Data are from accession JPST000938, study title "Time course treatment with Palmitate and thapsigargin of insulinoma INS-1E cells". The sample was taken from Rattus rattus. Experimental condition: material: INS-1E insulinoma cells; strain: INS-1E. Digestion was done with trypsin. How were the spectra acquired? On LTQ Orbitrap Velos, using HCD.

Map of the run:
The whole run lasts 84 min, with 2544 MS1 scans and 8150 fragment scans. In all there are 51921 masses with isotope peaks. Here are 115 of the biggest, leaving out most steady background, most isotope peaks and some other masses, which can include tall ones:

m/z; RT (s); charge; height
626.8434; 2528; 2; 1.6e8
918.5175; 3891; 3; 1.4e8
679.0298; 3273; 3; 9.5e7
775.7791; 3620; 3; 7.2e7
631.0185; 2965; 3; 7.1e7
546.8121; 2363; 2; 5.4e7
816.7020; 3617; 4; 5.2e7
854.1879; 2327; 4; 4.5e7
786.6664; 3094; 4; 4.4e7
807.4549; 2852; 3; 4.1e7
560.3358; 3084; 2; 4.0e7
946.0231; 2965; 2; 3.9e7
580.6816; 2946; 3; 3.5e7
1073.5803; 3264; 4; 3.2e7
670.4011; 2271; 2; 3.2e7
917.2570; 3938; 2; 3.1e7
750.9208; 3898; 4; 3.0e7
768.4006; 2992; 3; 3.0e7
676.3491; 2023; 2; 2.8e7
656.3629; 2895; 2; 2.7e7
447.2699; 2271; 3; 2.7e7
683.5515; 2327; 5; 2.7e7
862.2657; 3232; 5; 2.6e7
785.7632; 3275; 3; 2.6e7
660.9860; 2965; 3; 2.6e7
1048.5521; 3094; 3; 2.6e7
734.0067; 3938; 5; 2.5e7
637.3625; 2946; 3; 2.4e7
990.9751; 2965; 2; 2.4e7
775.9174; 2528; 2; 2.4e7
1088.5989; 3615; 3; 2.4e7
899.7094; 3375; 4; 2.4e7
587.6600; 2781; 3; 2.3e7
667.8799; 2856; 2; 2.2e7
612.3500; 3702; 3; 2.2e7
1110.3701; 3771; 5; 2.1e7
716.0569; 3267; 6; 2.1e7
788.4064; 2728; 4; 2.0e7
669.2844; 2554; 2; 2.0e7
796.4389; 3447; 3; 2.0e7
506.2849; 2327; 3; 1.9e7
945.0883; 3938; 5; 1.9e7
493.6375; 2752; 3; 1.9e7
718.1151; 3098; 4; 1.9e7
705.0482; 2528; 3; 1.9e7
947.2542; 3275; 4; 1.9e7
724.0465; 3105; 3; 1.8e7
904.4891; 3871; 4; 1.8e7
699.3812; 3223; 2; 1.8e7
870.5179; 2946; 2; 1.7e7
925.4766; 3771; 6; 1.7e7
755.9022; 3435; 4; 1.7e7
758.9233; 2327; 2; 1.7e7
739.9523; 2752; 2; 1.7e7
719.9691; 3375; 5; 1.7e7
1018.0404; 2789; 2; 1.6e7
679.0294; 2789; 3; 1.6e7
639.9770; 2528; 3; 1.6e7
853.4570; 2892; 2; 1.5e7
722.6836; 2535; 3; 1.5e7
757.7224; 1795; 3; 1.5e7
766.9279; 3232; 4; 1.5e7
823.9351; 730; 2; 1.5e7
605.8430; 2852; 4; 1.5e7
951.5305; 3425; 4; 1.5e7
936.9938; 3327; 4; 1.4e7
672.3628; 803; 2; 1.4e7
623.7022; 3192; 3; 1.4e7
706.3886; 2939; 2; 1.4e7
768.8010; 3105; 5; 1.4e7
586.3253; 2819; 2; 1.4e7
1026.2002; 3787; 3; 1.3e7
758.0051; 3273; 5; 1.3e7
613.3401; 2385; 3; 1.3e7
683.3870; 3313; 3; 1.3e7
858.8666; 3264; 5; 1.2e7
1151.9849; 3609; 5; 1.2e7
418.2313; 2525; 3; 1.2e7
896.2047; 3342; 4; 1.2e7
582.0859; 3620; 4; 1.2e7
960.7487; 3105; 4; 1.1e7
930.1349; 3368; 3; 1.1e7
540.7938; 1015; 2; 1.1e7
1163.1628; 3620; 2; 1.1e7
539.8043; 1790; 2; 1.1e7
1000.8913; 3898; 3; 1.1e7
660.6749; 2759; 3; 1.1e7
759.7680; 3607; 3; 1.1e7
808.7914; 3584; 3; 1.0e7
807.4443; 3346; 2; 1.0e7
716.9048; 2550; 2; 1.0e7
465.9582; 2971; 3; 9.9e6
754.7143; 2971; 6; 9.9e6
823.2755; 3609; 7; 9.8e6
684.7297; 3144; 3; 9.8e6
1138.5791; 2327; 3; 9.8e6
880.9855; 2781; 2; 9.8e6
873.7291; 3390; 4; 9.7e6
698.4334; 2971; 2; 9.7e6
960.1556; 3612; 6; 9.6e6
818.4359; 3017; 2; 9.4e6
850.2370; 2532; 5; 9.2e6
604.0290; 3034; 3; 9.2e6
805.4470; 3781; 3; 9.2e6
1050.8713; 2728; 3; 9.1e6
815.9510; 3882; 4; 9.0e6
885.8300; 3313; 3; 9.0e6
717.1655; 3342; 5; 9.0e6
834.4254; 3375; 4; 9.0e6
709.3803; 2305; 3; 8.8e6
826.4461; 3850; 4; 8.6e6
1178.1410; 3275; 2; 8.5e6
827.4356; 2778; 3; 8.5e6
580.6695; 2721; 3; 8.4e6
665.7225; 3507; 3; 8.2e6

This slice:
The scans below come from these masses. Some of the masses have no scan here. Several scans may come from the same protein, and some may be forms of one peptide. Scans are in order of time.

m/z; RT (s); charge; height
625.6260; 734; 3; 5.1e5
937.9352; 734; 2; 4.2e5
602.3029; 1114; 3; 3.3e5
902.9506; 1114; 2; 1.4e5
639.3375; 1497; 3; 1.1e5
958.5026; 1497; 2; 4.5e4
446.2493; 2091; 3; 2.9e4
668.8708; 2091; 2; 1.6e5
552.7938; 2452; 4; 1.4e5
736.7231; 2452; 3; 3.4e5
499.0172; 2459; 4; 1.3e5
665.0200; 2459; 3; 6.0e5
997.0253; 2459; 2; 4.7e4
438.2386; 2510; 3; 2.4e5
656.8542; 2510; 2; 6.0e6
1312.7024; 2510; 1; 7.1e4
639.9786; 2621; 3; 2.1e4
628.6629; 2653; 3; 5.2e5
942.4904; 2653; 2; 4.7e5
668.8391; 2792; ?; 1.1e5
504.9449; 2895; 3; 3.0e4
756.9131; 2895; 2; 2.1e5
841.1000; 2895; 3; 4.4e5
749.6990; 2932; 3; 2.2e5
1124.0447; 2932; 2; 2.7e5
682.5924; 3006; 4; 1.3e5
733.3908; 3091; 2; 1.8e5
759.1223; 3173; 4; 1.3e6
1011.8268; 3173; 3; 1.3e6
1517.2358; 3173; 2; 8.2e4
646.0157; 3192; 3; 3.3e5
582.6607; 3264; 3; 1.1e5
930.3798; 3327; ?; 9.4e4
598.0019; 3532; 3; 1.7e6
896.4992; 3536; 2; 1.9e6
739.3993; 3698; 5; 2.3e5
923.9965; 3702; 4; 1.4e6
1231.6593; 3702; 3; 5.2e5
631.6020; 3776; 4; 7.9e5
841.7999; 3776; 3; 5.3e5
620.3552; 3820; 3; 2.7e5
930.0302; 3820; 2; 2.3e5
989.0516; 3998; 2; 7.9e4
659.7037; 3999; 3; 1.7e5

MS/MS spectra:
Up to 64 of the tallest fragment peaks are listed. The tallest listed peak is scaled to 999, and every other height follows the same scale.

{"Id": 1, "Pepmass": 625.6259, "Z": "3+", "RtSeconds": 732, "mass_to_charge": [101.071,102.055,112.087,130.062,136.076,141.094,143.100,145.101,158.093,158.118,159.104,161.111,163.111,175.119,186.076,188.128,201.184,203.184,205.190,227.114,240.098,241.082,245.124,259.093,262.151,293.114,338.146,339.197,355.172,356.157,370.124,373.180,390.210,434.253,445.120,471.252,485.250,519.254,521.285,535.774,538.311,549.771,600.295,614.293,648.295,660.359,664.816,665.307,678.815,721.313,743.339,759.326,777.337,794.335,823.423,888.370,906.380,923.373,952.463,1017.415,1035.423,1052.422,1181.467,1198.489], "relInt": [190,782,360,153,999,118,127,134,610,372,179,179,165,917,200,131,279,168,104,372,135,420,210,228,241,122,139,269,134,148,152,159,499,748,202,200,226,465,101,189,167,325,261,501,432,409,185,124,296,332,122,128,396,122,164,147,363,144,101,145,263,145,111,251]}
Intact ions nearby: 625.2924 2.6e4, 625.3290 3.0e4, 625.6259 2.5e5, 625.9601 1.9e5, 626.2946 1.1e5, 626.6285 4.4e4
Interpreted peaks: {"y1+ +R": 175.12, "y2+ +S": 262.15, "y3+ +Q": 390.21, "y4+ +E": 519.25, "y5+ +E": 648.30, "y6+ +E": 777.34, "y7+ +E": 906.38, "y8+ +E": 1035.42, "y9+ +Y": 1198.49, "y11++ +SR": 721.31, "b1+ +(itraq8)-E": 434.25, "b2+ +S": 521.29, "b3++ +R": 339.20, "b5++ +YE": 485.25, "b6++ +E": 549.77, "b7++ +E": 614.29, "b8++ +E": 678.82, "b9++ +E": 743.34, "y1-NH3+": 158.09, "y2-NH3+": 245.12, "y3-NH3+": 373.18, "y6-H2O+": 759.33, "y7-H2O+": 888.37, "y8-H2O+": 1017.42, "y9-NH3+": 1181.47, "b3-NH3+": 660.36, "b4-NH3+": 823.42, "b5-NH3+": 952.46, "int EE-H2O": 241.08, "int EE": 259.09, "int YE": 293.11, "immonium Q": 101.07, "immonium E": 102.06, "immonium R-NH3": 112.09, "immonium Y": 136.08}
Top hit: (itraq8)-ESRYEEEEEQSR
Confidence in the match: very strong, 99%

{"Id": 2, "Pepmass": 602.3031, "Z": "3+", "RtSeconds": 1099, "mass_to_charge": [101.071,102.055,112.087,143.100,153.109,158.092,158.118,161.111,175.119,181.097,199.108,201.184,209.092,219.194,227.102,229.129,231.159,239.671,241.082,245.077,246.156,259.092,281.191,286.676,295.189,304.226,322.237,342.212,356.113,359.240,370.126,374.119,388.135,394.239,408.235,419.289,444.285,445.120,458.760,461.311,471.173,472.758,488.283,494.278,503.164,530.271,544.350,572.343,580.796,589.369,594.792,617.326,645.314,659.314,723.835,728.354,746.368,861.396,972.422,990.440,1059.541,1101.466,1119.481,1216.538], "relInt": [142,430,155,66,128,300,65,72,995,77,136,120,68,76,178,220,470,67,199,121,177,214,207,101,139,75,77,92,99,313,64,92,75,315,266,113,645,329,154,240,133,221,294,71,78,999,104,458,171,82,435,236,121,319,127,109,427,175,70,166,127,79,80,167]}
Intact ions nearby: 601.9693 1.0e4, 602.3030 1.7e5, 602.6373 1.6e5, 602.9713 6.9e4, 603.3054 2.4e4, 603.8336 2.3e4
Interpreted peaks: {"y1+ +R": 175.12, "y2+ +A": 246.16, "y3+ +L": 359.24, "y4+ +E": 488.28, "y5+ +E": 617.33, "y6+ +E": 746.37, "y7+ +D": 861.40, "y8+ +E": 990.44, "y9+ +E": 1119.48, "y10+ +P": 1216.54, "b1+ +(itraq8)-R": 461.31, "b1++": 231.16, "b2+ +Q": 589.37, "b2++": 295.19, "b4++ +PE": 408.24, "b5++ +E": 472.76, "b6+ +D": 1059.54, "b6++": 530.27, "b7++ +E": 594.79, "b8++ +E": 659.31, "b9++ +E": 723.84, "y1-NH3+": 158.09, "y2-NH3+": 229.13, "y3-NH3+": 342.21, "y6-H2O+": 728.35, "y8-H2O+": 972.42, "y9-H2O+": 1101.47, "b2-NH3+": 572.34, "b2-NH3++": 286.68, "int PE-CO": 199.11, "int PE-H2O": 209.09, "int PE": 227.10, "int EE-H2O": 241.08, "int ED": 245.08, "int EE": 259.09, "int EED-H2O": 356.11, "int EEE-H2O": 370.13, "int EED": 374.12, "int EEE": 388.14, "int PEED": 471.17, "int EEDE": 503.16, "immonium Q": 101.07, "immonium E": 102.06, "immonium R-NH3": 112.09}
Top hit: (itraq8)-RQPEEDEEELAR
Confidence in the match: very strong, 99%

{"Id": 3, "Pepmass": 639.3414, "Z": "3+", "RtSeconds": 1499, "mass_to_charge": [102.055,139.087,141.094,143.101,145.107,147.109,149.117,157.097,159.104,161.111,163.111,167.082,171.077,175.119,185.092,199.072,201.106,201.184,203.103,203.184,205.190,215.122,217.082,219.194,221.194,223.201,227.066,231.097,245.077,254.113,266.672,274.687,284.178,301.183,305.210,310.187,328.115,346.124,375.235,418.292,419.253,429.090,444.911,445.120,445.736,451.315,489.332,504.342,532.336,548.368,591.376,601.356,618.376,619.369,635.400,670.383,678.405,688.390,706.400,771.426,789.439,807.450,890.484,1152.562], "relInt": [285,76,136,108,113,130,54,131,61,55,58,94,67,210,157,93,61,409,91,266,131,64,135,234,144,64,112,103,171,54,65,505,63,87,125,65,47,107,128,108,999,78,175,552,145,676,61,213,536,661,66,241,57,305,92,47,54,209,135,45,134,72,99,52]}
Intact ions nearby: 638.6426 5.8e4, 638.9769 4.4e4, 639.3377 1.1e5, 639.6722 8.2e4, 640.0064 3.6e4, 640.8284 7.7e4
Interpreted peaks: {"y1+ +K(itraq8)": 451.32, "y2+ +P": 548.37, "y2++": 274.69, "y3+ +S": 635.40, "b1+ +(itraq8)-N": 419.25, "b2+ +L": 532.34, "b3+ +S": 619.37, "b4+ +S": 706.40, "b5+ +T": 807.45, "b8+ +TED": 1152.56, "y3-NH3+": 618.38, "b3-H2O+": 601.36, "b4-H2O+": 688.39, "b5-H2O+": 789.44, "b6-H2O+": 890.48, "a2+": 504.34, "a3+": 591.38, "a4+": 678.41, "int SP-CO": 157.10, "int SP-H2O": 167.08, "int SP": 185.09, "int ES-H2O": 199.07, "int TT": 203.10, "int ES": 217.08, "int ED-H2O": 227.07, "int TE": 231.10, "int ED": 245.08, "int TED-H2O": 328.12, "int TED": 346.12, "immonium E": 102.06, "whole tag": 305.21}
Top hit: (itraq8)-NLSSTTEDESPK(itraq8)
Confidence in the match: very strong, 99%

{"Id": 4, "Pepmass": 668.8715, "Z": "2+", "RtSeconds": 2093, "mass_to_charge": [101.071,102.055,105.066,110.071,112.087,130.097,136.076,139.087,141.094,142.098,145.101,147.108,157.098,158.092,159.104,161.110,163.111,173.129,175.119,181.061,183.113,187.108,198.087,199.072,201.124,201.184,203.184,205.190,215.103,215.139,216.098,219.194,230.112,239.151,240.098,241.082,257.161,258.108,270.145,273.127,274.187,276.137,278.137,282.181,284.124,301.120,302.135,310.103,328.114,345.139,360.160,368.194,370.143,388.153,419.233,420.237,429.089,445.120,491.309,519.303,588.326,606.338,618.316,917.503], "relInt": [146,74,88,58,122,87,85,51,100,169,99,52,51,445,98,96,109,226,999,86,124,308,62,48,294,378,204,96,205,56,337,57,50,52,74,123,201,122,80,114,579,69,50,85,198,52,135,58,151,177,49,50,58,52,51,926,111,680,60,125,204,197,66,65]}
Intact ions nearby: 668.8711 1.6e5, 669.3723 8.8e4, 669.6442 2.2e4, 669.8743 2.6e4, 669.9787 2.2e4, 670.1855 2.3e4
Interpreted peaks: {"y1+ +R": 175.12, "y2+ +V": 274.19, "y5+ +SQE": 618.32, "y8+ +VSL": 917.50, "b1+ +(itraq8)-D": 420.24, "b2+ +V": 519.30, "b3+ +S": 606.34, "y1-NH3+": 158.09, "y2-NH3+": 257.16, "b3-H2O+": 588.33, "a2+": 491.31, "int SQE": 345.14, "immonium Q": 101.07, "immonium E": 102.06, "immonium R-NH3": 112.09}
Top hit: (itraq8)-DVSLSQEVR
Confidence in the match: very strong, 99%

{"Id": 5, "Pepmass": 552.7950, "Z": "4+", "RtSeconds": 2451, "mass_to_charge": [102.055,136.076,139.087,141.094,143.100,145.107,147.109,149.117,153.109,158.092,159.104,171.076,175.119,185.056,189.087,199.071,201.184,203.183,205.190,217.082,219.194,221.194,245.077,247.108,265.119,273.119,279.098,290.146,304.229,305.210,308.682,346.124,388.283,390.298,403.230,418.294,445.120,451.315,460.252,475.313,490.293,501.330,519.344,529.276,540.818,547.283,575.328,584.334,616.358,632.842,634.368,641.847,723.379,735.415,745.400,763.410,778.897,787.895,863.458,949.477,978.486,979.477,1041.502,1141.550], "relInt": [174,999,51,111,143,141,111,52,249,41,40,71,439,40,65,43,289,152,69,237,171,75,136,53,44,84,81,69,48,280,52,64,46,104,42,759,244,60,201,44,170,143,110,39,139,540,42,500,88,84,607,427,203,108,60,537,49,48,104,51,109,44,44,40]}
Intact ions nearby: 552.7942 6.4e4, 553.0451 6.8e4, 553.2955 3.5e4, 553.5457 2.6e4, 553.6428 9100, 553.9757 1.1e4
Interpreted peaks: {"y1+ +R": 175.12, "y2+ +D": 290.15, "y3+ +L": 403.23, "y4+ +G": 460.25, "y5+ +S": 547.28, "y6++ +K(itraq8)": 490.29, "y7++ +T": 540.82, "y8++ +S": 584.33, "y9++ +D": 641.85, "y10++ +Y": 723.38, "y11++ +E": 787.90, "b1+ +(itraq8)-L": 418.29, "b2+ +T": 519.34, "b3+ +D": 634.37, "b4+ +E": 763.41, "b6+ +YD": 1041.50, "y1-NH3+": 158.09, "y2-NH3+": 273.12, "y5-H2O+": 529.28, "y8-H2O++": 575.33, "y9-H2O++": 632.84, "y11-H2O++": 778.90, "b2-H2O+": 501.33, "b3-H2O+": 616.36, "b4-H2O+": 745.40, "a1+": 390.30, "a4+": 735.42, "int ST-H2O": 171.08, "int ST": 189.09, "int TD-H2O": 199.07, "int TD": 217.08, "int DE": 245.08, "int YD": 279.10, "int TDE": 346.12, "immonium E": 102.06, "immonium Y": 136.08, "whole tag": 305.21}
Top hit: (itraq8)-LTDEYDSTK(itraq8)SGLDR
Confidence in the match: very strong, 99%

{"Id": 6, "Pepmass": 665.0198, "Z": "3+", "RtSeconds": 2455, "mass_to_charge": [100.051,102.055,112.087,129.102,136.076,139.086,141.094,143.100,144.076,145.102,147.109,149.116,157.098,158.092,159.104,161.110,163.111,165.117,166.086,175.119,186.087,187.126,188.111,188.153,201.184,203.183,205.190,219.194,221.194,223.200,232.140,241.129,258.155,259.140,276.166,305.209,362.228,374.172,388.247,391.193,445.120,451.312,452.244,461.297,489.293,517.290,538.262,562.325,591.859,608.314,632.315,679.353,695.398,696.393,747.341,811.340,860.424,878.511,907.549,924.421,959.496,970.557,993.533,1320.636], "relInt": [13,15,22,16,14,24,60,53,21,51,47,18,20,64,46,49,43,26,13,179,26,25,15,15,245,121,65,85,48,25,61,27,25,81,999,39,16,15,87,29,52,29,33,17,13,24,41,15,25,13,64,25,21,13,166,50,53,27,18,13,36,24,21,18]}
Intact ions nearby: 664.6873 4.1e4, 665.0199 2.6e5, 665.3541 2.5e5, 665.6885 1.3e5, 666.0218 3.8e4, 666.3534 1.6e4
Interpreted peaks: {"y1+ +R": 175.12, "y2+ +T": 276.17, "y3+ +D": 391.19, "y4+ +F": 538.26, "y5+ +K(itraq8)": 970.56, "y7++ +LV": 591.86, "b1+ +(itraq8)-M(ox)": 452.24, "b4+ +EDD": 811.34, "b5+ +L": 924.42, "y1-NH3+": 158.09, "y2-H2O+": 258.16, "y2-NH3+": 259.14, "y3-NH3+": 374.17, "b2-CH4SO+": 517.29, "b3-CH4SO+": 632.32, "b4-CH4SO+": 747.34, "b5-CH4SO+": 860.42, "b6-CH4SO+": 959.50, "int K(itraq8)FD": 695.40, "immonium E": 102.06, "immonium R-NH3": 112.09, "whole tag": 305.21, "int K(itraq8)FD isotope": 696.39}
Top hit: (itraq8)-M(ox)EDDLVK(itraq8)FDTR
Confidence in the match: very strong, 99%

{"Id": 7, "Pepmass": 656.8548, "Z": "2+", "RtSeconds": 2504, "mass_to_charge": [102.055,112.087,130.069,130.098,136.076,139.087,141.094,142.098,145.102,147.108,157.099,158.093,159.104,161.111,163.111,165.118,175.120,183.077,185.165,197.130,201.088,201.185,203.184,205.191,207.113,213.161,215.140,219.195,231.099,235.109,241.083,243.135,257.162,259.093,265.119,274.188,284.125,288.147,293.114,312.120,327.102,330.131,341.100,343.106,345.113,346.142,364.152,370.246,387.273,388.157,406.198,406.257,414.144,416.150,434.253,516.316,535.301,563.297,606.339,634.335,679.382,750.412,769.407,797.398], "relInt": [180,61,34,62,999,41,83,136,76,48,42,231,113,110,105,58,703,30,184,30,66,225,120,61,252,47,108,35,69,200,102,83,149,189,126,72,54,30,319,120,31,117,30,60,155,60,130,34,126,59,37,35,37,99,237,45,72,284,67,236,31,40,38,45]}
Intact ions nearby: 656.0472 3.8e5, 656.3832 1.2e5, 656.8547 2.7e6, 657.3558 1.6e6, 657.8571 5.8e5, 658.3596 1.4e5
Interpreted peaks: {"y1+ +R": 175.12, "y2+ +V": 274.19, "y3+ +L": 387.27, "y4+ +E": 516.32, "y5+ +Y": 679.38, "y6+ +A": 750.41, "b1+ +(itraq8)-E": 434.25, "b2+ +E": 563.30, "b3+ +A": 634.34, "b4+ +Y": 797.40, "y1-NH3+": 158.09, "y2-NH3+": 257.16, "y3-NH3+": 370.25, "a1+": 406.26, "a2+": 535.30, "a3+": 606.34, "a4+": 769.41, "int EA-H2O": 183.08, "int LV-CO": 185.17, "int EA": 201.09, "int AY-CO": 207.11, "int LV": 213.16, "int EL-CO": 215.14, "int AY": 235.11, "int EL": 243.14, "int YE-CO": 265.12, "int YE": 293.11, "int EAY-H2O": 346.14, "int EAY": 364.15, "int YEL": 406.20, "immonium E": 102.06, "immonium R-NH3": 112.09, "immonium Y": 136.08}
Top hit: (itraq8)-EEAYELVR
Confidence in the match: very strong, 99%

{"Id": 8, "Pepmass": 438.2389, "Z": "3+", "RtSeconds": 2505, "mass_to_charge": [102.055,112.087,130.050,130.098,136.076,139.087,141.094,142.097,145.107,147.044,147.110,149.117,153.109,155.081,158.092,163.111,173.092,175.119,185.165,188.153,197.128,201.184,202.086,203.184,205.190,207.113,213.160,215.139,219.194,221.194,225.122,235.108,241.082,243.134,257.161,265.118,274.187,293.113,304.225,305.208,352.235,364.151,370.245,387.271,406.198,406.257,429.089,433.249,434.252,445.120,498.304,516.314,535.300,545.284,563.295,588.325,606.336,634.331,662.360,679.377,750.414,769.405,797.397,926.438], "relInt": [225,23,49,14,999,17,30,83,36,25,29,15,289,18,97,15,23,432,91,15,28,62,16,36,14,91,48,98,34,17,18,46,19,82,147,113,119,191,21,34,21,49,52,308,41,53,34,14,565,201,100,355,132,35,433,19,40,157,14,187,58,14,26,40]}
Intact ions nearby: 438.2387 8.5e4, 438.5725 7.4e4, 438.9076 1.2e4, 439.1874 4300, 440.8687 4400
The same neutral mass as scan 7, in a different charge state and at about the same time. Shared peaks include that scan's b3+, b4+, y1+, y2+, y3+, y4+, y5+ and y6+.
Interpreted peaks: {"y1+ +R": 175.12, "y2+ +V": 274.19, "y3+ +L": 387.27, "y4+ +E": 516.31, "y5+ +Y": 679.38, "y6+ +A": 750.41, "b1+ +(itraq8)-E": 434.25, "b2+ +E": 563.30, "b3+ +A": 634.33, "b4+ +Y": 797.40, "b5+ +E": 926.44, "y1-NH3+": 158.09, "y2-NH3+": 257.16, "y3-NH3+": 370.25, "y4-H2O+": 498.30, "b2-H2O+": 545.28, "a1+": 406.26, "a2+": 535.30, "a3+": 606.34, "a4+": 769.41, "int LV-CO": 185.17, "int AY-CO": 207.11, "int LV": 213.16, "int EL-CO": 215.14, "int EL-H2O": 225.12, "int AY": 235.11, "int EL": 243.13, "int YE-CO": 265.12, "int YE": 293.11, "int EAY": 364.15, "int YEL": 406.20, "immonium E": 102.06, "immonium R-NH3": 112.09, "immonium Y": 136.08, "whole tag": 305.21}
Top hit: (itraq8)-EEAYELVR
Confidence in the match: very strong, 99%

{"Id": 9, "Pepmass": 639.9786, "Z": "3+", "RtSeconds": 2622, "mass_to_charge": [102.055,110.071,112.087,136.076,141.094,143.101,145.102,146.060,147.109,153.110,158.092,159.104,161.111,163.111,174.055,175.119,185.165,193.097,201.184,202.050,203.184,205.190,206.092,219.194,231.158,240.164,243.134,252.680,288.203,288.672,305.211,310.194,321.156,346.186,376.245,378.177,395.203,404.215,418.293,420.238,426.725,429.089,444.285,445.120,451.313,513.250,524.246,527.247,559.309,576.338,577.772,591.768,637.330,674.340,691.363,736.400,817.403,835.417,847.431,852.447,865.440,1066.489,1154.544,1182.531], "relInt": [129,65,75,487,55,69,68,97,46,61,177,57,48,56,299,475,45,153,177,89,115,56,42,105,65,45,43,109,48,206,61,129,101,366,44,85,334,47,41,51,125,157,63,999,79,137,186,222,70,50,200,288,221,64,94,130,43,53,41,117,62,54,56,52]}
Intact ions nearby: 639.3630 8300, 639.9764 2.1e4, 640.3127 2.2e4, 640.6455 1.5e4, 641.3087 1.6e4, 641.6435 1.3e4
Interpreted peaks: {"y1+ +R": 175.12, "y3+ +GY": 395.20, "y4+ +E": 524.25, "y5+ +I": 637.33, "y6+ +V": 736.40, "y7+ +E": 865.44, "b1++ +(itraq8)-R": 231.16, "b2+ +D": 576.34, "b2++": 288.67, "b3+ +D": 691.36, "b3++": 346.19, "b5+ +GS": 835.42, "b6++ +W(diox)": 527.25, "b7+ +E": 1182.53, "b7++": 591.77, "y1-NH3+": 158.09, "y2-NH3+": 321.16, "y3-NH3+": 378.18, "y7-H2O+": 847.43, "y8-NH3+": 1066.49, "b2-NH3+": 559.31, "b3-NH3+": 674.34, "b5-H2O+": 817.40, "a7+": 1154.54, "int IE": 243.13, "immonium E": 102.06, "immonium R-NH3": 112.09, "immonium Y": 136.08, "whole tag": 305.21}
Top hit: (itraq8)-RDDGSW(diox)EVIEGYR
Confidence in the match: strong, 90%

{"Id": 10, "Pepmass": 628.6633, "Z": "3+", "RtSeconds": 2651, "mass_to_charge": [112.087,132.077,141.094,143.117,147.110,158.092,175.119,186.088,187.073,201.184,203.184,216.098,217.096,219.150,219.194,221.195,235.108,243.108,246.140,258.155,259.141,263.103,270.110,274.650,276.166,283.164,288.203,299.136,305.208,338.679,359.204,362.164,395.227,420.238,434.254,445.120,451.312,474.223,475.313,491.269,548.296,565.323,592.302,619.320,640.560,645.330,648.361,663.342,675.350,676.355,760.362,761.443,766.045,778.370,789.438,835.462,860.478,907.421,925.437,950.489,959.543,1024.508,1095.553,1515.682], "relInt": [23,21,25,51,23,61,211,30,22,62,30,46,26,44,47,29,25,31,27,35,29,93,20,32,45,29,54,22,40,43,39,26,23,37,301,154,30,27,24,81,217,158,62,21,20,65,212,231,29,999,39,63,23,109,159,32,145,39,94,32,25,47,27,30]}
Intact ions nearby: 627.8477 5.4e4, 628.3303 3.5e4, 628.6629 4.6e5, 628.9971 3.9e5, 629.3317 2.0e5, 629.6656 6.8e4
Interpreted peaks: {"y1+ +R": 175.12, "y2+ +T": 276.17, "y5+ +TNT": 592.30, "y6+ +A": 663.34, "y7+ +D": 778.37, "y8+ +F": 925.44, "y9+ +V": 1024.51, "y10+ +A": 1095.55, "b1+ +(itraq8)-E": 434.25, "b2+ +G": 491.27, "b3+ +G": 548.30, "b4+ +Q": 676.36, "b5+ +I": 789.44, "b6+ +A": 860.48, "b7+ +V": 959.54, "y1-NH3+": 158.09, "y2-H2O+": 258.16, "y2-NH3+": 259.14, "y3-H2O+": 359.20, "y4-NH3+": 474.22, "y6-H2O+": 645.33, "y7-H2O+": 760.36, "y8-H2O+": 907.42, "a4+": 648.36, "a5+": 761.44, "int GQ": 186.09, "int DA": 187.07, "int TN": 216.10, "int FD-CO": 235.11, "int GGQ": 243.11, "int FD": 263.10, "int VFD": 362.16, "immonium R-NH3": 112.09, "whole tag": 305.21}
Top hit: (itraq8)-EGGQIAVFDATNTTR
Confidence in the match: very strong, 99%

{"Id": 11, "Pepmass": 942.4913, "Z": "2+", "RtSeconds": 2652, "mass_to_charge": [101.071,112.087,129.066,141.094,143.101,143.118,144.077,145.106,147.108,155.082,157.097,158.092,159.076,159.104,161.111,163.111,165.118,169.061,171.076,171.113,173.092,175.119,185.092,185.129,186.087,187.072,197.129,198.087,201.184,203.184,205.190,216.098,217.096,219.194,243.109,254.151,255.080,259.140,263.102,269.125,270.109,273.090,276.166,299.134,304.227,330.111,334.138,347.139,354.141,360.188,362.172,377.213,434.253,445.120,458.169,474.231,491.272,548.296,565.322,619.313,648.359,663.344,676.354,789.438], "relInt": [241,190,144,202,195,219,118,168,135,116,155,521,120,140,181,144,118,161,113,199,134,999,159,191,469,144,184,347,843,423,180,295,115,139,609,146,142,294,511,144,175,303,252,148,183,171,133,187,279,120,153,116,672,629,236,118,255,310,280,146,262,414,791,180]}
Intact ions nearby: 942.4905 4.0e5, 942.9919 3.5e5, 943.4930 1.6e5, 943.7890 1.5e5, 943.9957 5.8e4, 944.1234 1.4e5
The same neutral mass as scan 10, at another charge and at about the same time. Recurring here: scan 10's b1+, b2+, b3+, b4+, b5+, y1+, y2+ and y6+.
Interpreted peaks: {"y1+ +R": 175.12, "y2+ +T": 276.17, "y3+ +T": 377.21, "y6+ +ATN": 663.34, "b1+ +(itraq8)-E": 434.25, "b2+ +G": 491.27, "b3+ +G": 548.30, "b4+ +Q": 676.35, "b5+ +I": 789.44, "y1-NH3+": 158.09, "y2-NH3+": 259.14, "y3-NH3+": 360.19, "y4-NH3+": 474.23, "a4+": 648.36, "int GGQ": 243.11, "int FDA": 334.14, "int VFD": 362.17, "immonium Q": 101.07, "immonium R-NH3": 112.09}
Top hit: (itraq8)-EGGQIAVFDATNTTR
Confidence in the match: very strong, 99%

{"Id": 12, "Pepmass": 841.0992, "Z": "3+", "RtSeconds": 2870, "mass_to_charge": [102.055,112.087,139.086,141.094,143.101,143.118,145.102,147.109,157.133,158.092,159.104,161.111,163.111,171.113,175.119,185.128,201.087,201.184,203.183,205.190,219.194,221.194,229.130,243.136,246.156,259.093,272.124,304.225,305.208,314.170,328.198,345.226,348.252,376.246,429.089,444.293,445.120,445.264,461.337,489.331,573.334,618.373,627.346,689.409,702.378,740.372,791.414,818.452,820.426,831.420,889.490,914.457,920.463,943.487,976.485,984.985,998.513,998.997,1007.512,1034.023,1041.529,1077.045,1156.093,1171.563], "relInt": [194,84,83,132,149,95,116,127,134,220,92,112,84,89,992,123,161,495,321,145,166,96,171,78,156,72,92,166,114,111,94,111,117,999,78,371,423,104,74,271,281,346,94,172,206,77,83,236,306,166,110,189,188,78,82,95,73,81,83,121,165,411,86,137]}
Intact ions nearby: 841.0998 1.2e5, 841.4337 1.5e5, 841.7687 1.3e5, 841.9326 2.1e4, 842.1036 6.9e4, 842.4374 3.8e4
Interpreted peaks: {"y1+ +R": 175.12, "y2+ +A": 246.16, "y3+ +V": 345.23, "y4+ +V": 444.29, "y5+ +E": 573.33, "y6+ +E": 702.38, "y7+ +E": 831.42, "b1+ +(itraq8)-A": 376.25, "b2+ +L": 489.33, "b3+ +E": 618.37, "b4+ +A": 689.41, "b5+ +E": 818.45, "b6+ +A": 889.49, "y1-NH3+": 158.09, "y2-NH3+": 229.13, "y3-NH3+": 328.20, "y8-CH4SO+": 914.46, "y10-CH4SO+": 1171.56, "a1+": 348.25, "a2+": 461.34, "int GL-CO": 143.12, "int GL": 171.11, "int EA": 201.09, "int LE": 243.14, "int EE": 259.09, "int AEA": 272.12, "int LEA": 314.17, "immonium E": 102.06, "immonium R-NH3": 112.09, "whole tag": 305.21}
Top hit: (itraq8)-ALEAEAAGLREQM(ox)EEEVVAR
Confidence in the match: very strong, 99%

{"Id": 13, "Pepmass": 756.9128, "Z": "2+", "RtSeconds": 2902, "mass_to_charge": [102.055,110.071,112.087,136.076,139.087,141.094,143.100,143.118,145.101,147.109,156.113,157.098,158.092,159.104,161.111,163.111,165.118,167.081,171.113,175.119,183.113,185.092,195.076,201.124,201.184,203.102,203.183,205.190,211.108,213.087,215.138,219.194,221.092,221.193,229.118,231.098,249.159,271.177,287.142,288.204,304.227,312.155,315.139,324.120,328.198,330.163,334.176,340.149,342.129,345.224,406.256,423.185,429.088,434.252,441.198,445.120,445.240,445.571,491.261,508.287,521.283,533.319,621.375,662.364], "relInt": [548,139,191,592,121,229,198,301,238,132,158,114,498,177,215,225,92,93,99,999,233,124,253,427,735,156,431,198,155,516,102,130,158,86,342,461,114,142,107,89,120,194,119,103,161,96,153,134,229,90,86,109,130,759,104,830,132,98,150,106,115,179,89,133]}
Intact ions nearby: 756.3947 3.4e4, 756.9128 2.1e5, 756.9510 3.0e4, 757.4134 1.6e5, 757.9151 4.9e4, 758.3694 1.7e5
Interpreted peaks: {"y1+ +R": 175.12, "y2+ +L": 288.20, "y3+ +G": 345.22, "y4+ +Y": 508.29, "y5+ +I": 621.38, "b1+ +(itraq8)-E": 434.25, "b2+ +V": 533.32, "b3+ +E": 662.36, "y1-NH3+": 158.09, "y2-NH3+": 271.18, "y3-NH3+": 328.20, "y4-NH3+": 491.26, "a1+": 406.26, "int VET-H2O": 312.16, "int VET": 330.16, "int IYG": 334.18, "immonium E": 102.06, "immonium R-NH3": 112.09, "immonium Y": 136.08}
Top hit: (itraq8)-EVETEIYGLR
Confidence in the match: very strong, 99%

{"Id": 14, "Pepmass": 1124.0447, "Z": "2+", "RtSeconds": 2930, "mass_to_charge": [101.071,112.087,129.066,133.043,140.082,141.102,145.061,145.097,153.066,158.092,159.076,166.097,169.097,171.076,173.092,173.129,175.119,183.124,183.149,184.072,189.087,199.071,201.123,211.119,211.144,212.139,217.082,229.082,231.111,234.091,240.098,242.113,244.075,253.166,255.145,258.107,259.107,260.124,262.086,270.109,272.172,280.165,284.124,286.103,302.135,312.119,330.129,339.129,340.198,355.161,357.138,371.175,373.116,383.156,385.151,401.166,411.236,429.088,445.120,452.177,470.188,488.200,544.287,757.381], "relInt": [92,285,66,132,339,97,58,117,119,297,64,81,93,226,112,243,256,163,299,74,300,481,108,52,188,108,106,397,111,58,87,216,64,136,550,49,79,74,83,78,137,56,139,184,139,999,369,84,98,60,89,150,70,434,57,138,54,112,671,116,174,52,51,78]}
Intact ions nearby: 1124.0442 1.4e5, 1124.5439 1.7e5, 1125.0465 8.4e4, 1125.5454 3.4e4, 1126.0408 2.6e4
Interpreted peaks: {"y1+ +R": 175.12, "y2+ +P": 272.17, "y6+": 544.29, "b2+ +(ac)-AD": 229.08, "b3+ +T": 330.13, "b4+ +A": 401.17, "b5+ +S": 488.20, "b7+ +LR": 757.38, "y1-NH3+": 158.09, "y2-NH3+": 255.15, "b3-H2O+": 312.12, "b4-H2O+": 383.16, "b5-H2O+": 470.19, "a3+": 302.14, "int TAS-H2O": 242.11, "int TAS": 260.12, "int PLC(cam)": 371.18, "immonium Q": 101.07, "immonium R-NH3": 112.09, "immonium C(cam)": 133.04}
Top hit: (ac)-ADTASLRAPLC(cam)TEQFGSGAPR
Confidence in the match: strong, 90%

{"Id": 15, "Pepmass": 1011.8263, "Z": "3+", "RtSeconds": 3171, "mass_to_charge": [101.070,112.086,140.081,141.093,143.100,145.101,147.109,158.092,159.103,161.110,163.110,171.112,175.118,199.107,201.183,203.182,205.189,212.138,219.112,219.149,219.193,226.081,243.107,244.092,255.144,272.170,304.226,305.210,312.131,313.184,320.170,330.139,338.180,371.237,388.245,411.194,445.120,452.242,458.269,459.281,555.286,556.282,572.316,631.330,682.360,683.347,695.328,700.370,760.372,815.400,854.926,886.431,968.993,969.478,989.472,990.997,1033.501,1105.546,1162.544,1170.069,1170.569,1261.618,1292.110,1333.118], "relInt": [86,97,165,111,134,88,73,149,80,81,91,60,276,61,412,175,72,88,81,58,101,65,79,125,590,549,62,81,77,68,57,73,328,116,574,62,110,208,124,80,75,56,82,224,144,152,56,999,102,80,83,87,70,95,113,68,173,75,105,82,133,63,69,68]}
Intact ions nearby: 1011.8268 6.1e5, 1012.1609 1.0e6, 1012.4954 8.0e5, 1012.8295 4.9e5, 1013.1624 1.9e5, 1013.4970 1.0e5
Interpreted peaks: {"y1+ +R": 175.12, "y2+ +P": 272.17, "y3+ +V": 371.24, "y4+ +S": 458.27, "y5+ +N": 572.32, "y6+ +Q": 700.37, "y7+ +D": 815.40, "y8+ +A": 886.43, "y9+ +F": 1033.50, "y10+ +E": 1162.54, "y11+ +V": 1261.62, "y17++": 991.00, "y19++ +TQ": 1105.55, "y20++ +E": 1170.07, "b1+ +(itraq8)-M(ox)": 452.24, "b4+ +AGD": 695.33, "y1-NH3+": 158.09, "y2-NH3+": 255.14, "y5-NH3+": 555.29, "y6-H2O+": 682.36, "y6-NH3+": 683.35, "b2-CH4SO+": 459.28, "b4-CH4SO+": 631.33, "b5-CH4SO+": 760.37, "b7-CH4SO+": 989.47, "int PT-CO": 171.11, "int PT": 199.11, "int FA": 219.11, "int QN": 243.11, "int DQ": 244.09, "int QNS-H2O": 312.13, "int QNS": 330.14, "immonium Q": 101.07, "immonium R-NH3": 112.09, "whole tag": 305.21, "y5-NH3+ isotope": 556.28, "y20++ isotope": 1170.57}
Top hit: (itraq8)-M(ox)AGDETQPTRFAFVEFADQNSVPR
Confidence in the match: very strong, 99%

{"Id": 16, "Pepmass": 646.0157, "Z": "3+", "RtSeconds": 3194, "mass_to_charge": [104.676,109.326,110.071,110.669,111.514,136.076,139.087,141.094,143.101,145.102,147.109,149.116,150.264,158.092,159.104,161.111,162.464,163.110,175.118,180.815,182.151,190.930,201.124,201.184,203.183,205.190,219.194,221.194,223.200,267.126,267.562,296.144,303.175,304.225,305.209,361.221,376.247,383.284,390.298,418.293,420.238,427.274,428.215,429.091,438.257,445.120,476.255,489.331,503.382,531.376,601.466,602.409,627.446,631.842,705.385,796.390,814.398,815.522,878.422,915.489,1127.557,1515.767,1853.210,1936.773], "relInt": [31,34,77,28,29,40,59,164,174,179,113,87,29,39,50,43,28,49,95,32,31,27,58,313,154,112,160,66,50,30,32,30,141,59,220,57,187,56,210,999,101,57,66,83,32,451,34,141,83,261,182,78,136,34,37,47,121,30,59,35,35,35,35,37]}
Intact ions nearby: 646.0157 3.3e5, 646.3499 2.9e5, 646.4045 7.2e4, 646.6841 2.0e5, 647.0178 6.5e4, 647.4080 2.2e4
Interpreted peaks: no ion series assigned
Top hit: no confident match

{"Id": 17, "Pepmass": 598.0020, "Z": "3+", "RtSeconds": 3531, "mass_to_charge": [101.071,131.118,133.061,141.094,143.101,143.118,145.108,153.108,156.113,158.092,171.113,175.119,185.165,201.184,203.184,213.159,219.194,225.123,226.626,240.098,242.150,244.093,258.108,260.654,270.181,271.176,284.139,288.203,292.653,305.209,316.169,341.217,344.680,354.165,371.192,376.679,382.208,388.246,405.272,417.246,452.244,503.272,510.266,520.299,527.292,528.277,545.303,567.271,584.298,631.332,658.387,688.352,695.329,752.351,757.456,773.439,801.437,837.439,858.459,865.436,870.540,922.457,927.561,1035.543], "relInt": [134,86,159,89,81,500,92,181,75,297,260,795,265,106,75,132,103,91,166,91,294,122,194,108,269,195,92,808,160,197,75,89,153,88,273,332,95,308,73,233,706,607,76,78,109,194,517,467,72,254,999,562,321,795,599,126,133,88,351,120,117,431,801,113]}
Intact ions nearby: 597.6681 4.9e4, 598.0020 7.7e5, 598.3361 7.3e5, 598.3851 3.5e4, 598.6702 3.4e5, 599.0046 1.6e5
Interpreted peaks: {"y1+ +R": 175.12, "y2+ +L": 288.20, "y3+ +E": 417.25, "y4+ +Q": 545.30, "y5+ +L": 658.39, "y6+ +V": 757.46, "y7+ +L": 870.54, "y8+ +G": 927.56, "b1+ +(itraq8)-M(ox)": 452.24, "b2+ +D": 567.27, "b3+ +Q": 695.33, "b4+ +G": 752.35, "b5+ +I": 865.44, "b6+ +G": 922.46, "b7+ +L": 1035.54, "y1-NH3+": 158.09, "y2-NH3+": 271.18, "y4-H2O+": 527.29, "y4-NH3+": 528.28, "b2-CH4SO+": 503.27, "b3-CH4SO+": 631.33, "b4-CH4SO+": 688.35, "b5-CH4SO+": 801.44, "b6-CH4SO+": 858.46, "a5+": 837.44, "int GI-CO": 143.12, "int GI": 171.11, "int LV-CO": 185.17, "int LV": 213.16, "int QE-H2O": 240.10, "int LQ": 242.15, "int DQ": 244.09, "int QE": 258.11, "int GLV": 270.18, "int VLQ": 341.22, "int LQE": 371.19, "immonium Q": 101.07, "whole tag": 305.21}
Top hit: (itraq8)-M(ox)DQGIGLVLQELR
Confidence in the match: very strong, 99%

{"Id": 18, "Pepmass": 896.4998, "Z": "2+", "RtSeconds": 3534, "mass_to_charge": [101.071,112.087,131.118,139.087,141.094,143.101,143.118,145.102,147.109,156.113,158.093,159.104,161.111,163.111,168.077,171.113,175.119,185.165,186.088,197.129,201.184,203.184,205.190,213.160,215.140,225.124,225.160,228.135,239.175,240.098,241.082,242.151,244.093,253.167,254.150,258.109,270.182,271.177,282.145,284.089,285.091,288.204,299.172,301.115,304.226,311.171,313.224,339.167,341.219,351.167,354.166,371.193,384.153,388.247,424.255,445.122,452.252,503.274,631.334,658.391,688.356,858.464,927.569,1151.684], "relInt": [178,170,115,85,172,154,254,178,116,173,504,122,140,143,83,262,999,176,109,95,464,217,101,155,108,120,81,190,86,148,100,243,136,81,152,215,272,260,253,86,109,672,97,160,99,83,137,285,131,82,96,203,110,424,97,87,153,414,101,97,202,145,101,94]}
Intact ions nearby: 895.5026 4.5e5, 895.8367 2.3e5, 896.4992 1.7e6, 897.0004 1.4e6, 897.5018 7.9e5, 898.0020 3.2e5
Same neutral mass as scan 17, in a different charge state and at about the same time. Shared peaks include that scan's b1+, y1+, y2+, y5+ and y8+.
Interpreted peaks: {"y1+ +R": 175.12, "y2+ +L": 288.20, "y5+ +LQE": 658.39, "y8+ +GLV": 927.57, "b1+ +(itraq8)-M(ox)": 452.25, "y1-NH3+": 158.09, "y2-NH3+": 271.18, "b2-CH4SO+": 503.27, "b3-CH4SO+": 631.33, "b4-CH4SO+": 688.36, "b6-CH4SO+": 858.46, "a1+": 424.26, "int GIG": 228.14, "int GLV": 270.18, "int QGI": 299.17, "int DQG": 301.12, "int VLQ": 341.22, "int LQE": 371.19, "immonium Q": 101.07, "immonium R-NH3": 112.09}
Top hit: (itraq8)-M(ox)DQGIGLVLQELR
Confidence in the match: strong, 90%

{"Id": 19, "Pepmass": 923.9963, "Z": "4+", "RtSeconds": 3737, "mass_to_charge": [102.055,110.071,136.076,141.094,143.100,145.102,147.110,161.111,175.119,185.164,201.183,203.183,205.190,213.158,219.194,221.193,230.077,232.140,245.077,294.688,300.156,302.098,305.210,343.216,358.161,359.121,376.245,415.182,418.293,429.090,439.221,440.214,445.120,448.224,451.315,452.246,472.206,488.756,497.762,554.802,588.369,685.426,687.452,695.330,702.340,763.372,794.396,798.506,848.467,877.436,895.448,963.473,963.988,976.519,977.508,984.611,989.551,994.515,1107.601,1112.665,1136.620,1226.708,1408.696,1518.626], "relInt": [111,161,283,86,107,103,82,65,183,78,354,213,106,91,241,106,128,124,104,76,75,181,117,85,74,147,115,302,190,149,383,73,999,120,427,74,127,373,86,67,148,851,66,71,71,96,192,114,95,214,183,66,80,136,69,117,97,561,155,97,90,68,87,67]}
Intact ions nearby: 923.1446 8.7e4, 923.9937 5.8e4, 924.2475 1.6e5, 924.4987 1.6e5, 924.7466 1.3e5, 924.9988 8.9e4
Interpreted peaks: {"y1+ +K(itraq8)": 451.32, "y2+ +H": 588.37, "y2++": 294.69, "y3+ +P": 685.43, "y3++": 343.22, "y4+ +L": 798.51, "y6+ +SV": 984.61, "y8+ +GA": 1112.67, "y9+ +N": 1226.71, "b1+ +(itraq8)-M(ox)": 452.25, "b3+ +EN": 695.33, "b4+ +V": 794.40, "b5+ +T": 895.45, "b6+ +V": 994.52, "b7+ +L": 1107.60, "b10+ +GED": 1408.70, "b5-H2O+": 877.44, "int LGE": 300.16, "int GED": 302.10, "int DEL": 358.16, "int NDE": 359.12, "int LGED": 415.18, "int NDEL": 472.21, "immonium E": 102.06, "immonium H": 110.07, "immonium Y": 136.08, "whole tag": 305.21}
Top hit: (itraq8)-M(ox)ENVTVLGEDVIVNDELYLNGASVLPHK(itraq8)
Confidence in the match: very strong, 99%

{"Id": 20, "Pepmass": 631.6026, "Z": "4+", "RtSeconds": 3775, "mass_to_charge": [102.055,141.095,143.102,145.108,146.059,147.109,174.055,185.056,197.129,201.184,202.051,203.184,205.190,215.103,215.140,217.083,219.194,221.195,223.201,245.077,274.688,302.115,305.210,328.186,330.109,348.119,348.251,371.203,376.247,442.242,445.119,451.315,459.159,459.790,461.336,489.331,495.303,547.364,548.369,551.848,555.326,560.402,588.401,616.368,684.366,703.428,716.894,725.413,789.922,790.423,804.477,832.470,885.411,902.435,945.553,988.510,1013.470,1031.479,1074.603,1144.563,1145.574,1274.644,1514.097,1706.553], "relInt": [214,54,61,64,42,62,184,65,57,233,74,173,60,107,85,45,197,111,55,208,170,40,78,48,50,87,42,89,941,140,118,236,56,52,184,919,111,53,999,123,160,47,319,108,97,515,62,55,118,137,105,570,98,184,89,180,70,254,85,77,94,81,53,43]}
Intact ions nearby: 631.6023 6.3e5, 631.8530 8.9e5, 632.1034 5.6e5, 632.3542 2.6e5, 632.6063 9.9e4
Interpreted peaks: {"y1+ +K(itraq8)": 451.32, "y2+ +P": 548.37, "y2++": 274.69, "y5++ +RVD": 459.79, "y6++ +A": 495.30, "y7++ +I": 551.85, "y8++ +E": 616.37, "y10++ +EW(diox)": 789.92, "b1+ +(itraq8)-A": 376.25, "b2+ +L": 489.33, "b3+ +V": 588.40, "b4+ +D": 703.43, "b5+ +E": 832.47, "b6+ +L": 945.55, "b7+ +E": 1074.60, "b14++": 988.51, "y9-NH3++": 716.89, "b8-H2O+": 1274.64, "a1+": 348.25, "a2+": 461.34, "a3+": 560.40, "a5+": 804.48, "int VD": 215.10, "int DE-CO": 217.08, "int DE": 245.08, "int LVD": 328.19, "int EW(diox)-H2O": 330.11, "int EW(diox)": 348.12, "int RVD": 371.20, "int ARVD": 442.24, "immonium E": 102.06, "whole tag": 305.21, "y10++ isotope": 790.42}
Top hit: (itraq8)-ALVDELEW(diox)EIARVDPK(itraq8)
Confidence in the match: strong, 90%

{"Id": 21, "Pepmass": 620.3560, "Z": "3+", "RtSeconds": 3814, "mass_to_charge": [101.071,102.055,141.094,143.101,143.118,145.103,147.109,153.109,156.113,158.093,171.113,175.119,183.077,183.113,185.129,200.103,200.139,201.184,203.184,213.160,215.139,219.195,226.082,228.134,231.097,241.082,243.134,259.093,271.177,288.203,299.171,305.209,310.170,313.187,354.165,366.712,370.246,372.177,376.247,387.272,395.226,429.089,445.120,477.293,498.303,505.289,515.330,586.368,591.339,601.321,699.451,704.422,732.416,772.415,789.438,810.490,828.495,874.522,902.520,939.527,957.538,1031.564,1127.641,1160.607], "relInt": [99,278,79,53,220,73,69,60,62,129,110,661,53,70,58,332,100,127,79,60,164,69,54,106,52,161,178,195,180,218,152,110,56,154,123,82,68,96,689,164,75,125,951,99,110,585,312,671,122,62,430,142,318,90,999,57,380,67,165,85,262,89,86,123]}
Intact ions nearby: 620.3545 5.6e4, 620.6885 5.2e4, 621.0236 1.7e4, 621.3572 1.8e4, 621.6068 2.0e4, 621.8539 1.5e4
Interpreted peaks: {"y1+ +R": 175.12, "y2+ +L": 288.20, "y3+ +V": 387.27, "y4+ +Q": 515.33, "y5+ +A": 586.37, "y6+ +L": 699.45, "y7+ +E": 828.50, "y8+ +E": 957.54, "y10+ +GL": 1127.64, "b1+ +(itraq8)-A": 376.25, "b2+ +E": 505.29, "b4+ +NL": 732.42, "b5+ +G": 789.44, "b6+ +L": 902.52, "b7+ +E": 1031.56, "b8+ +E": 1160.61, "y1-NH3+": 158.09, "y2-NH3+": 271.18, "y3-NH3+": 370.25, "y4-NH3+": 498.30, "y7-H2O+": 810.49, "y8-H2O+": 939.53, "b3-H2O+": 601.32, "b5-NH3+": 772.42, "a2+": 477.29, "a3+": 591.34, "a4+": 704.42, "a6+": 874.52, "int LG-CO": 143.12, "int LG": 171.11, "int LA": 185.13, "int AQ": 200.10, "int NL-CO": 200.14, "int VL": 213.16, "int LE-CO": 215.14, "int NL": 228.13, "int EE-CO": 231.10, "int EE-H2O": 241.08, "int LE": 243.13, "int EE": 259.09, "int AQV": 299.17, "int LAQ": 313.19, "int LEE-H2O": 354.17, "int LEE": 372.18, "immonium Q": 101.07, "immonium E": 102.06, "whole tag": 305.21}
Top hit: (itraq8)-AENLGLEELAQVLR
Confidence in the match: very strong, 99%

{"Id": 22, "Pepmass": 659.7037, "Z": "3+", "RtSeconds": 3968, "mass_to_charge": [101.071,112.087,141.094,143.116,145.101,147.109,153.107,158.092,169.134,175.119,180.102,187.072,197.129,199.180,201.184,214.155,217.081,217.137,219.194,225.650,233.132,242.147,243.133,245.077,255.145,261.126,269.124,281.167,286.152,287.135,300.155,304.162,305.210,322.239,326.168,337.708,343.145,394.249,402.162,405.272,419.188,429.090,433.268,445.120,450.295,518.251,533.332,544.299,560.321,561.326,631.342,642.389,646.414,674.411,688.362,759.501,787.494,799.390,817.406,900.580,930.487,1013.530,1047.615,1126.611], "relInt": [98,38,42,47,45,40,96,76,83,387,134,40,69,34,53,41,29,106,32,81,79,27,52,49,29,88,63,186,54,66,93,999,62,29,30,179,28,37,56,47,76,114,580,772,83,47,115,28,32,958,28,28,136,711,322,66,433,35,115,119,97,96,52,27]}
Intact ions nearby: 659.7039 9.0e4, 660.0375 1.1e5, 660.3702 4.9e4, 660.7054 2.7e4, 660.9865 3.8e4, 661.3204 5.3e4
Interpreted peaks: {"y1+ +R": 175.12, "y2+ +E": 304.16, "y3+ +D": 419.19, "y4+ +V": 518.25, "y5+ +L": 631.34, "y6+ +G": 688.36, "y7+ +E": 817.41, "y8+ +L": 930.49, "b1+ +(itraq8)-Q": 433.27, "b2+ +Q": 561.33, "b3+ +L": 674.41, "b4+ +L": 787.49, "b5+ +L": 900.58, "b6+ +M(ox)": 1047.62, "y1-NH3+": 158.09, "y2-H2O+": 286.15, "y2-NH3+": 287.14, "y3-NH3+": 402.16, "y7-H2O+": 799.39, "y9-CH4SO+": 1013.53, "y10-CH4SO+": 1126.61, "b2-NH3+": 544.30, "a1+": 405.27, "a2+": 533.33, "a3+": 646.41, "a4+": 759.50, "int EG": 187.07, "int QL-CO": 214.16, "int DE-CO": 217.08, "int LM(ox)-CO": 233.13, "int QL": 242.15, "int LE": 243.13, "int DE": 245.08, "int LM(ox)": 261.13, "int LEG": 300.16, "immonium Q": 101.07, "immonium R-NH3": 112.09, "whole tag": 305.21}
Top hit: (itraq8)-QQLLLM(ox)LEGLVDER
Confidence in the match: very strong, 99%

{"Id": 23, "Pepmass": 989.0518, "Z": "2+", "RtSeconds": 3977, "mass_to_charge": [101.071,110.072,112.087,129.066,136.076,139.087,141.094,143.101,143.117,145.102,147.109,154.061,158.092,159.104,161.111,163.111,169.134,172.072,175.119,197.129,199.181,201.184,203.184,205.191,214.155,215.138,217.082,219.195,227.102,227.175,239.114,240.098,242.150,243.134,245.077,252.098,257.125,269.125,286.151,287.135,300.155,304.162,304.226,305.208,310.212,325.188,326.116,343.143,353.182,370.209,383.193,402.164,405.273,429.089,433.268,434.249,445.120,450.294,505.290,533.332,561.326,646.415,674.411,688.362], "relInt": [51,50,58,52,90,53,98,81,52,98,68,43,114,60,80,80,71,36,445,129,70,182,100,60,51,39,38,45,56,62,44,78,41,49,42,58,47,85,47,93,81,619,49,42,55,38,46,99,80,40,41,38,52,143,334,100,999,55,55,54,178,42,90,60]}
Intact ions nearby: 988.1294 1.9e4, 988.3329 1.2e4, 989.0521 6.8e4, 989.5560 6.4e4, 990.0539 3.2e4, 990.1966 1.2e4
Same neutral mass as scan 22, at another charge and at about the same time. The peaks in common include that scan's b1+, b2+, b3+, y1+, y2+ and y6+.
Interpreted peaks: {"y1+ +R": 175.12, "y2+ +E": 304.16, "y6+": 688.36, "b1+ +(itraq8)-Q": 433.27, "b2+ +Q": 561.33, "b3+ +L": 674.41, "y1-NH3+": 158.09, "y2-H2O+": 286.15, "y2-NH3+": 287.14, "y3-NH3+": 402.16, "a1+": 405.27, "a2+": 533.33, "a3+": 646.42, "int LEG": 300.16, "immonium Q": 101.07, "immonium R-NH3": 112.09, "whole tag": 305.21}
Top hit: (itraq8)-QQLLLM(ox)LEGLVDER
Confidence in the match: strong, 90%

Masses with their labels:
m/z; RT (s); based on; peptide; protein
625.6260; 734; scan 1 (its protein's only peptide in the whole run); (itraq8)-ESRYEEEEEQSR; Supt16h (rests on one peptide)
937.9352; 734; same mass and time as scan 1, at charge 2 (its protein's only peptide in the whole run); (itraq8)-ESRYEEEEEQSR; Supt16h (rests on one peptide)
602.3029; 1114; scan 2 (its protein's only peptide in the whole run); (itraq8)-RQPEEDEEELAR; Ap3d1 (rests on one peptide)
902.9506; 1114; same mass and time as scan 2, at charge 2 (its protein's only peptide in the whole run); (itraq8)-RQPEEDEEELAR; Ap3d1 (rests on one peptide)
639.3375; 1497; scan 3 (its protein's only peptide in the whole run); (itraq8)-NLSSTTEDESPK(itraq8); Lad1 (rests on one peptide)
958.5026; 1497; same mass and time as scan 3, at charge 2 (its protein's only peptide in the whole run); (itraq8)-NLSSTTEDESPK(itraq8); Lad1 (rests on one peptide)
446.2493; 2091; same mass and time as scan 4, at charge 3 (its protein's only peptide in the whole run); (itraq8)-DVSLSQEVR; Mto1 (rests on one peptide)
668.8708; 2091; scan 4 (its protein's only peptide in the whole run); (itraq8)-DVSLSQEVR; Mto1 (rests on one peptide)
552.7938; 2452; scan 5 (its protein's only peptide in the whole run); (itraq8)-LTDEYDSTK(itraq8)SGLDR; Scg3 (rests on one peptide)
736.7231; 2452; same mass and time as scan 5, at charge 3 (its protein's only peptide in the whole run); (itraq8)-LTDEYDSTK(itraq8)SGLDR; Scg3 (rests on one peptide)
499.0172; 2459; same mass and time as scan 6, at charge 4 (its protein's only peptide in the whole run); (itraq8)-M(ox)EDDLVK(itraq8)FDTR; Rrp1b (rests on one peptide)
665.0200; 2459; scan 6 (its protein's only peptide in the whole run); (itraq8)-M(ox)EDDLVK(itraq8)FDTR; Rrp1b (rests on one peptide)
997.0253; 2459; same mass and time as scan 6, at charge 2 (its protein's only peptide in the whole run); (itraq8)-M(ox)EDDLVK(itraq8)FDTR; Rrp1b (rests on one peptide)
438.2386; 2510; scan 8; (itraq8)-EEAYELVR; Naa15
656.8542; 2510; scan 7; (itraq8)-EEAYELVR; Naa15
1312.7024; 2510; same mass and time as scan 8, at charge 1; (itraq8)-EEAYELVR; Naa15
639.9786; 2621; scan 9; (itraq8)-RDDGSW(diox)EVIEGYR; Glud1
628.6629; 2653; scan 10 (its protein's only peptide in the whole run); (itraq8)-EGGQIAVFDATNTTR; Pfkfb3 (rests on one peptide)
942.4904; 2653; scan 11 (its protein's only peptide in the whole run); (itraq8)-EGGQIAVFDATNTTR; Pfkfb3 (rests on one peptide)
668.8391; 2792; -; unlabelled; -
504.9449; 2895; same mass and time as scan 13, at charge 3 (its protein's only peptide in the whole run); (itraq8)-EVETEIYGLR; Riox2 (rests on one peptide)
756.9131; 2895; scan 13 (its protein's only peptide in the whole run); (itraq8)-EVETEIYGLR; Riox2 (rests on one peptide)
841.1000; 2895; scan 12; (itraq8)-ALEAEAAGLREQM(ox)EEEVVAR; Myh14
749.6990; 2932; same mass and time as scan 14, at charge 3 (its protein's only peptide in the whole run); (ac)-ADTASLRAPLC(cam)TEQFGSGAPR; Rusf1 (rests on one peptide)
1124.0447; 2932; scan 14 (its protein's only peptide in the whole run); (ac)-ADTASLRAPLC(cam)TEQFGSGAPR; Rusf1 (rests on one peptide)
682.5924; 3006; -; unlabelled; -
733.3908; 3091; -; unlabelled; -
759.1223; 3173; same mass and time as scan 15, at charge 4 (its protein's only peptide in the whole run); (itraq8)-M(ox)AGDETQPTRFAFVEFADQNSVPR; Srek1 (rests on one peptide)
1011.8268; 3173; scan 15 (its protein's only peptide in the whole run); (itraq8)-M(ox)AGDETQPTRFAFVEFADQNSVPR; Srek1 (rests on one peptide)
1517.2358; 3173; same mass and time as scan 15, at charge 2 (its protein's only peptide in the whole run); (itraq8)-M(ox)AGDETQPTRFAFVEFADQNSVPR; Srek1 (rests on one peptide)
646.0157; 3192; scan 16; unlabelled; -
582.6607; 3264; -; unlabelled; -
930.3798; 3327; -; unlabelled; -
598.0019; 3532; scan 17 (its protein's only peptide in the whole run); (itraq8)-M(ox)DQGIGLVLQELR; Sgsh (rests on one peptide)
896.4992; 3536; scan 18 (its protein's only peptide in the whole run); (itraq8)-M(ox)DQGIGLVLQELR; Sgsh (rests on one peptide)
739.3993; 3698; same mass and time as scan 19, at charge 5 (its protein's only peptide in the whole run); (itraq8)-M(ox)ENVTVLGEDVIVNDELYLNGASVLPHK(itraq8); Gmppb (rests on one peptide)
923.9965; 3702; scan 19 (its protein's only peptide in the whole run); (itraq8)-M(ox)ENVTVLGEDVIVNDELYLNGASVLPHK(itraq8); Gmppb (rests on one peptide)
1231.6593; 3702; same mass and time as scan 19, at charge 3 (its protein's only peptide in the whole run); (itraq8)-M(ox)ENVTVLGEDVIVNDELYLNGASVLPHK(itraq8); Gmppb (rests on one peptide)
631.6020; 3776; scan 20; (itraq8)-ALVDELEW(diox)EIARVDPK(itraq8); Cnpy2
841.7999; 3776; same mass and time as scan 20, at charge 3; (itraq8)-ALVDELEW(diox)EIARVDPK(itraq8); Cnpy2
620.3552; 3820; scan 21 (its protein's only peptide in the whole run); (itraq8)-AENLGLEELAQVLR; Rpusd3 (rests on one peptide)
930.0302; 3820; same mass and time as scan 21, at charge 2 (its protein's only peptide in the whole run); (itraq8)-AENLGLEELAQVLR; Rpusd3 (rests on one peptide)
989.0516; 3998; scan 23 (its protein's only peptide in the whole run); (itraq8)-QQLLLM(ox)LEGLVDER; Pde4dip (rests on one peptide)
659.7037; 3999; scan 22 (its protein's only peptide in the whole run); (itraq8)-QQLLLM(ox)LEGLVDER; Pde4dip (rests on one peptide)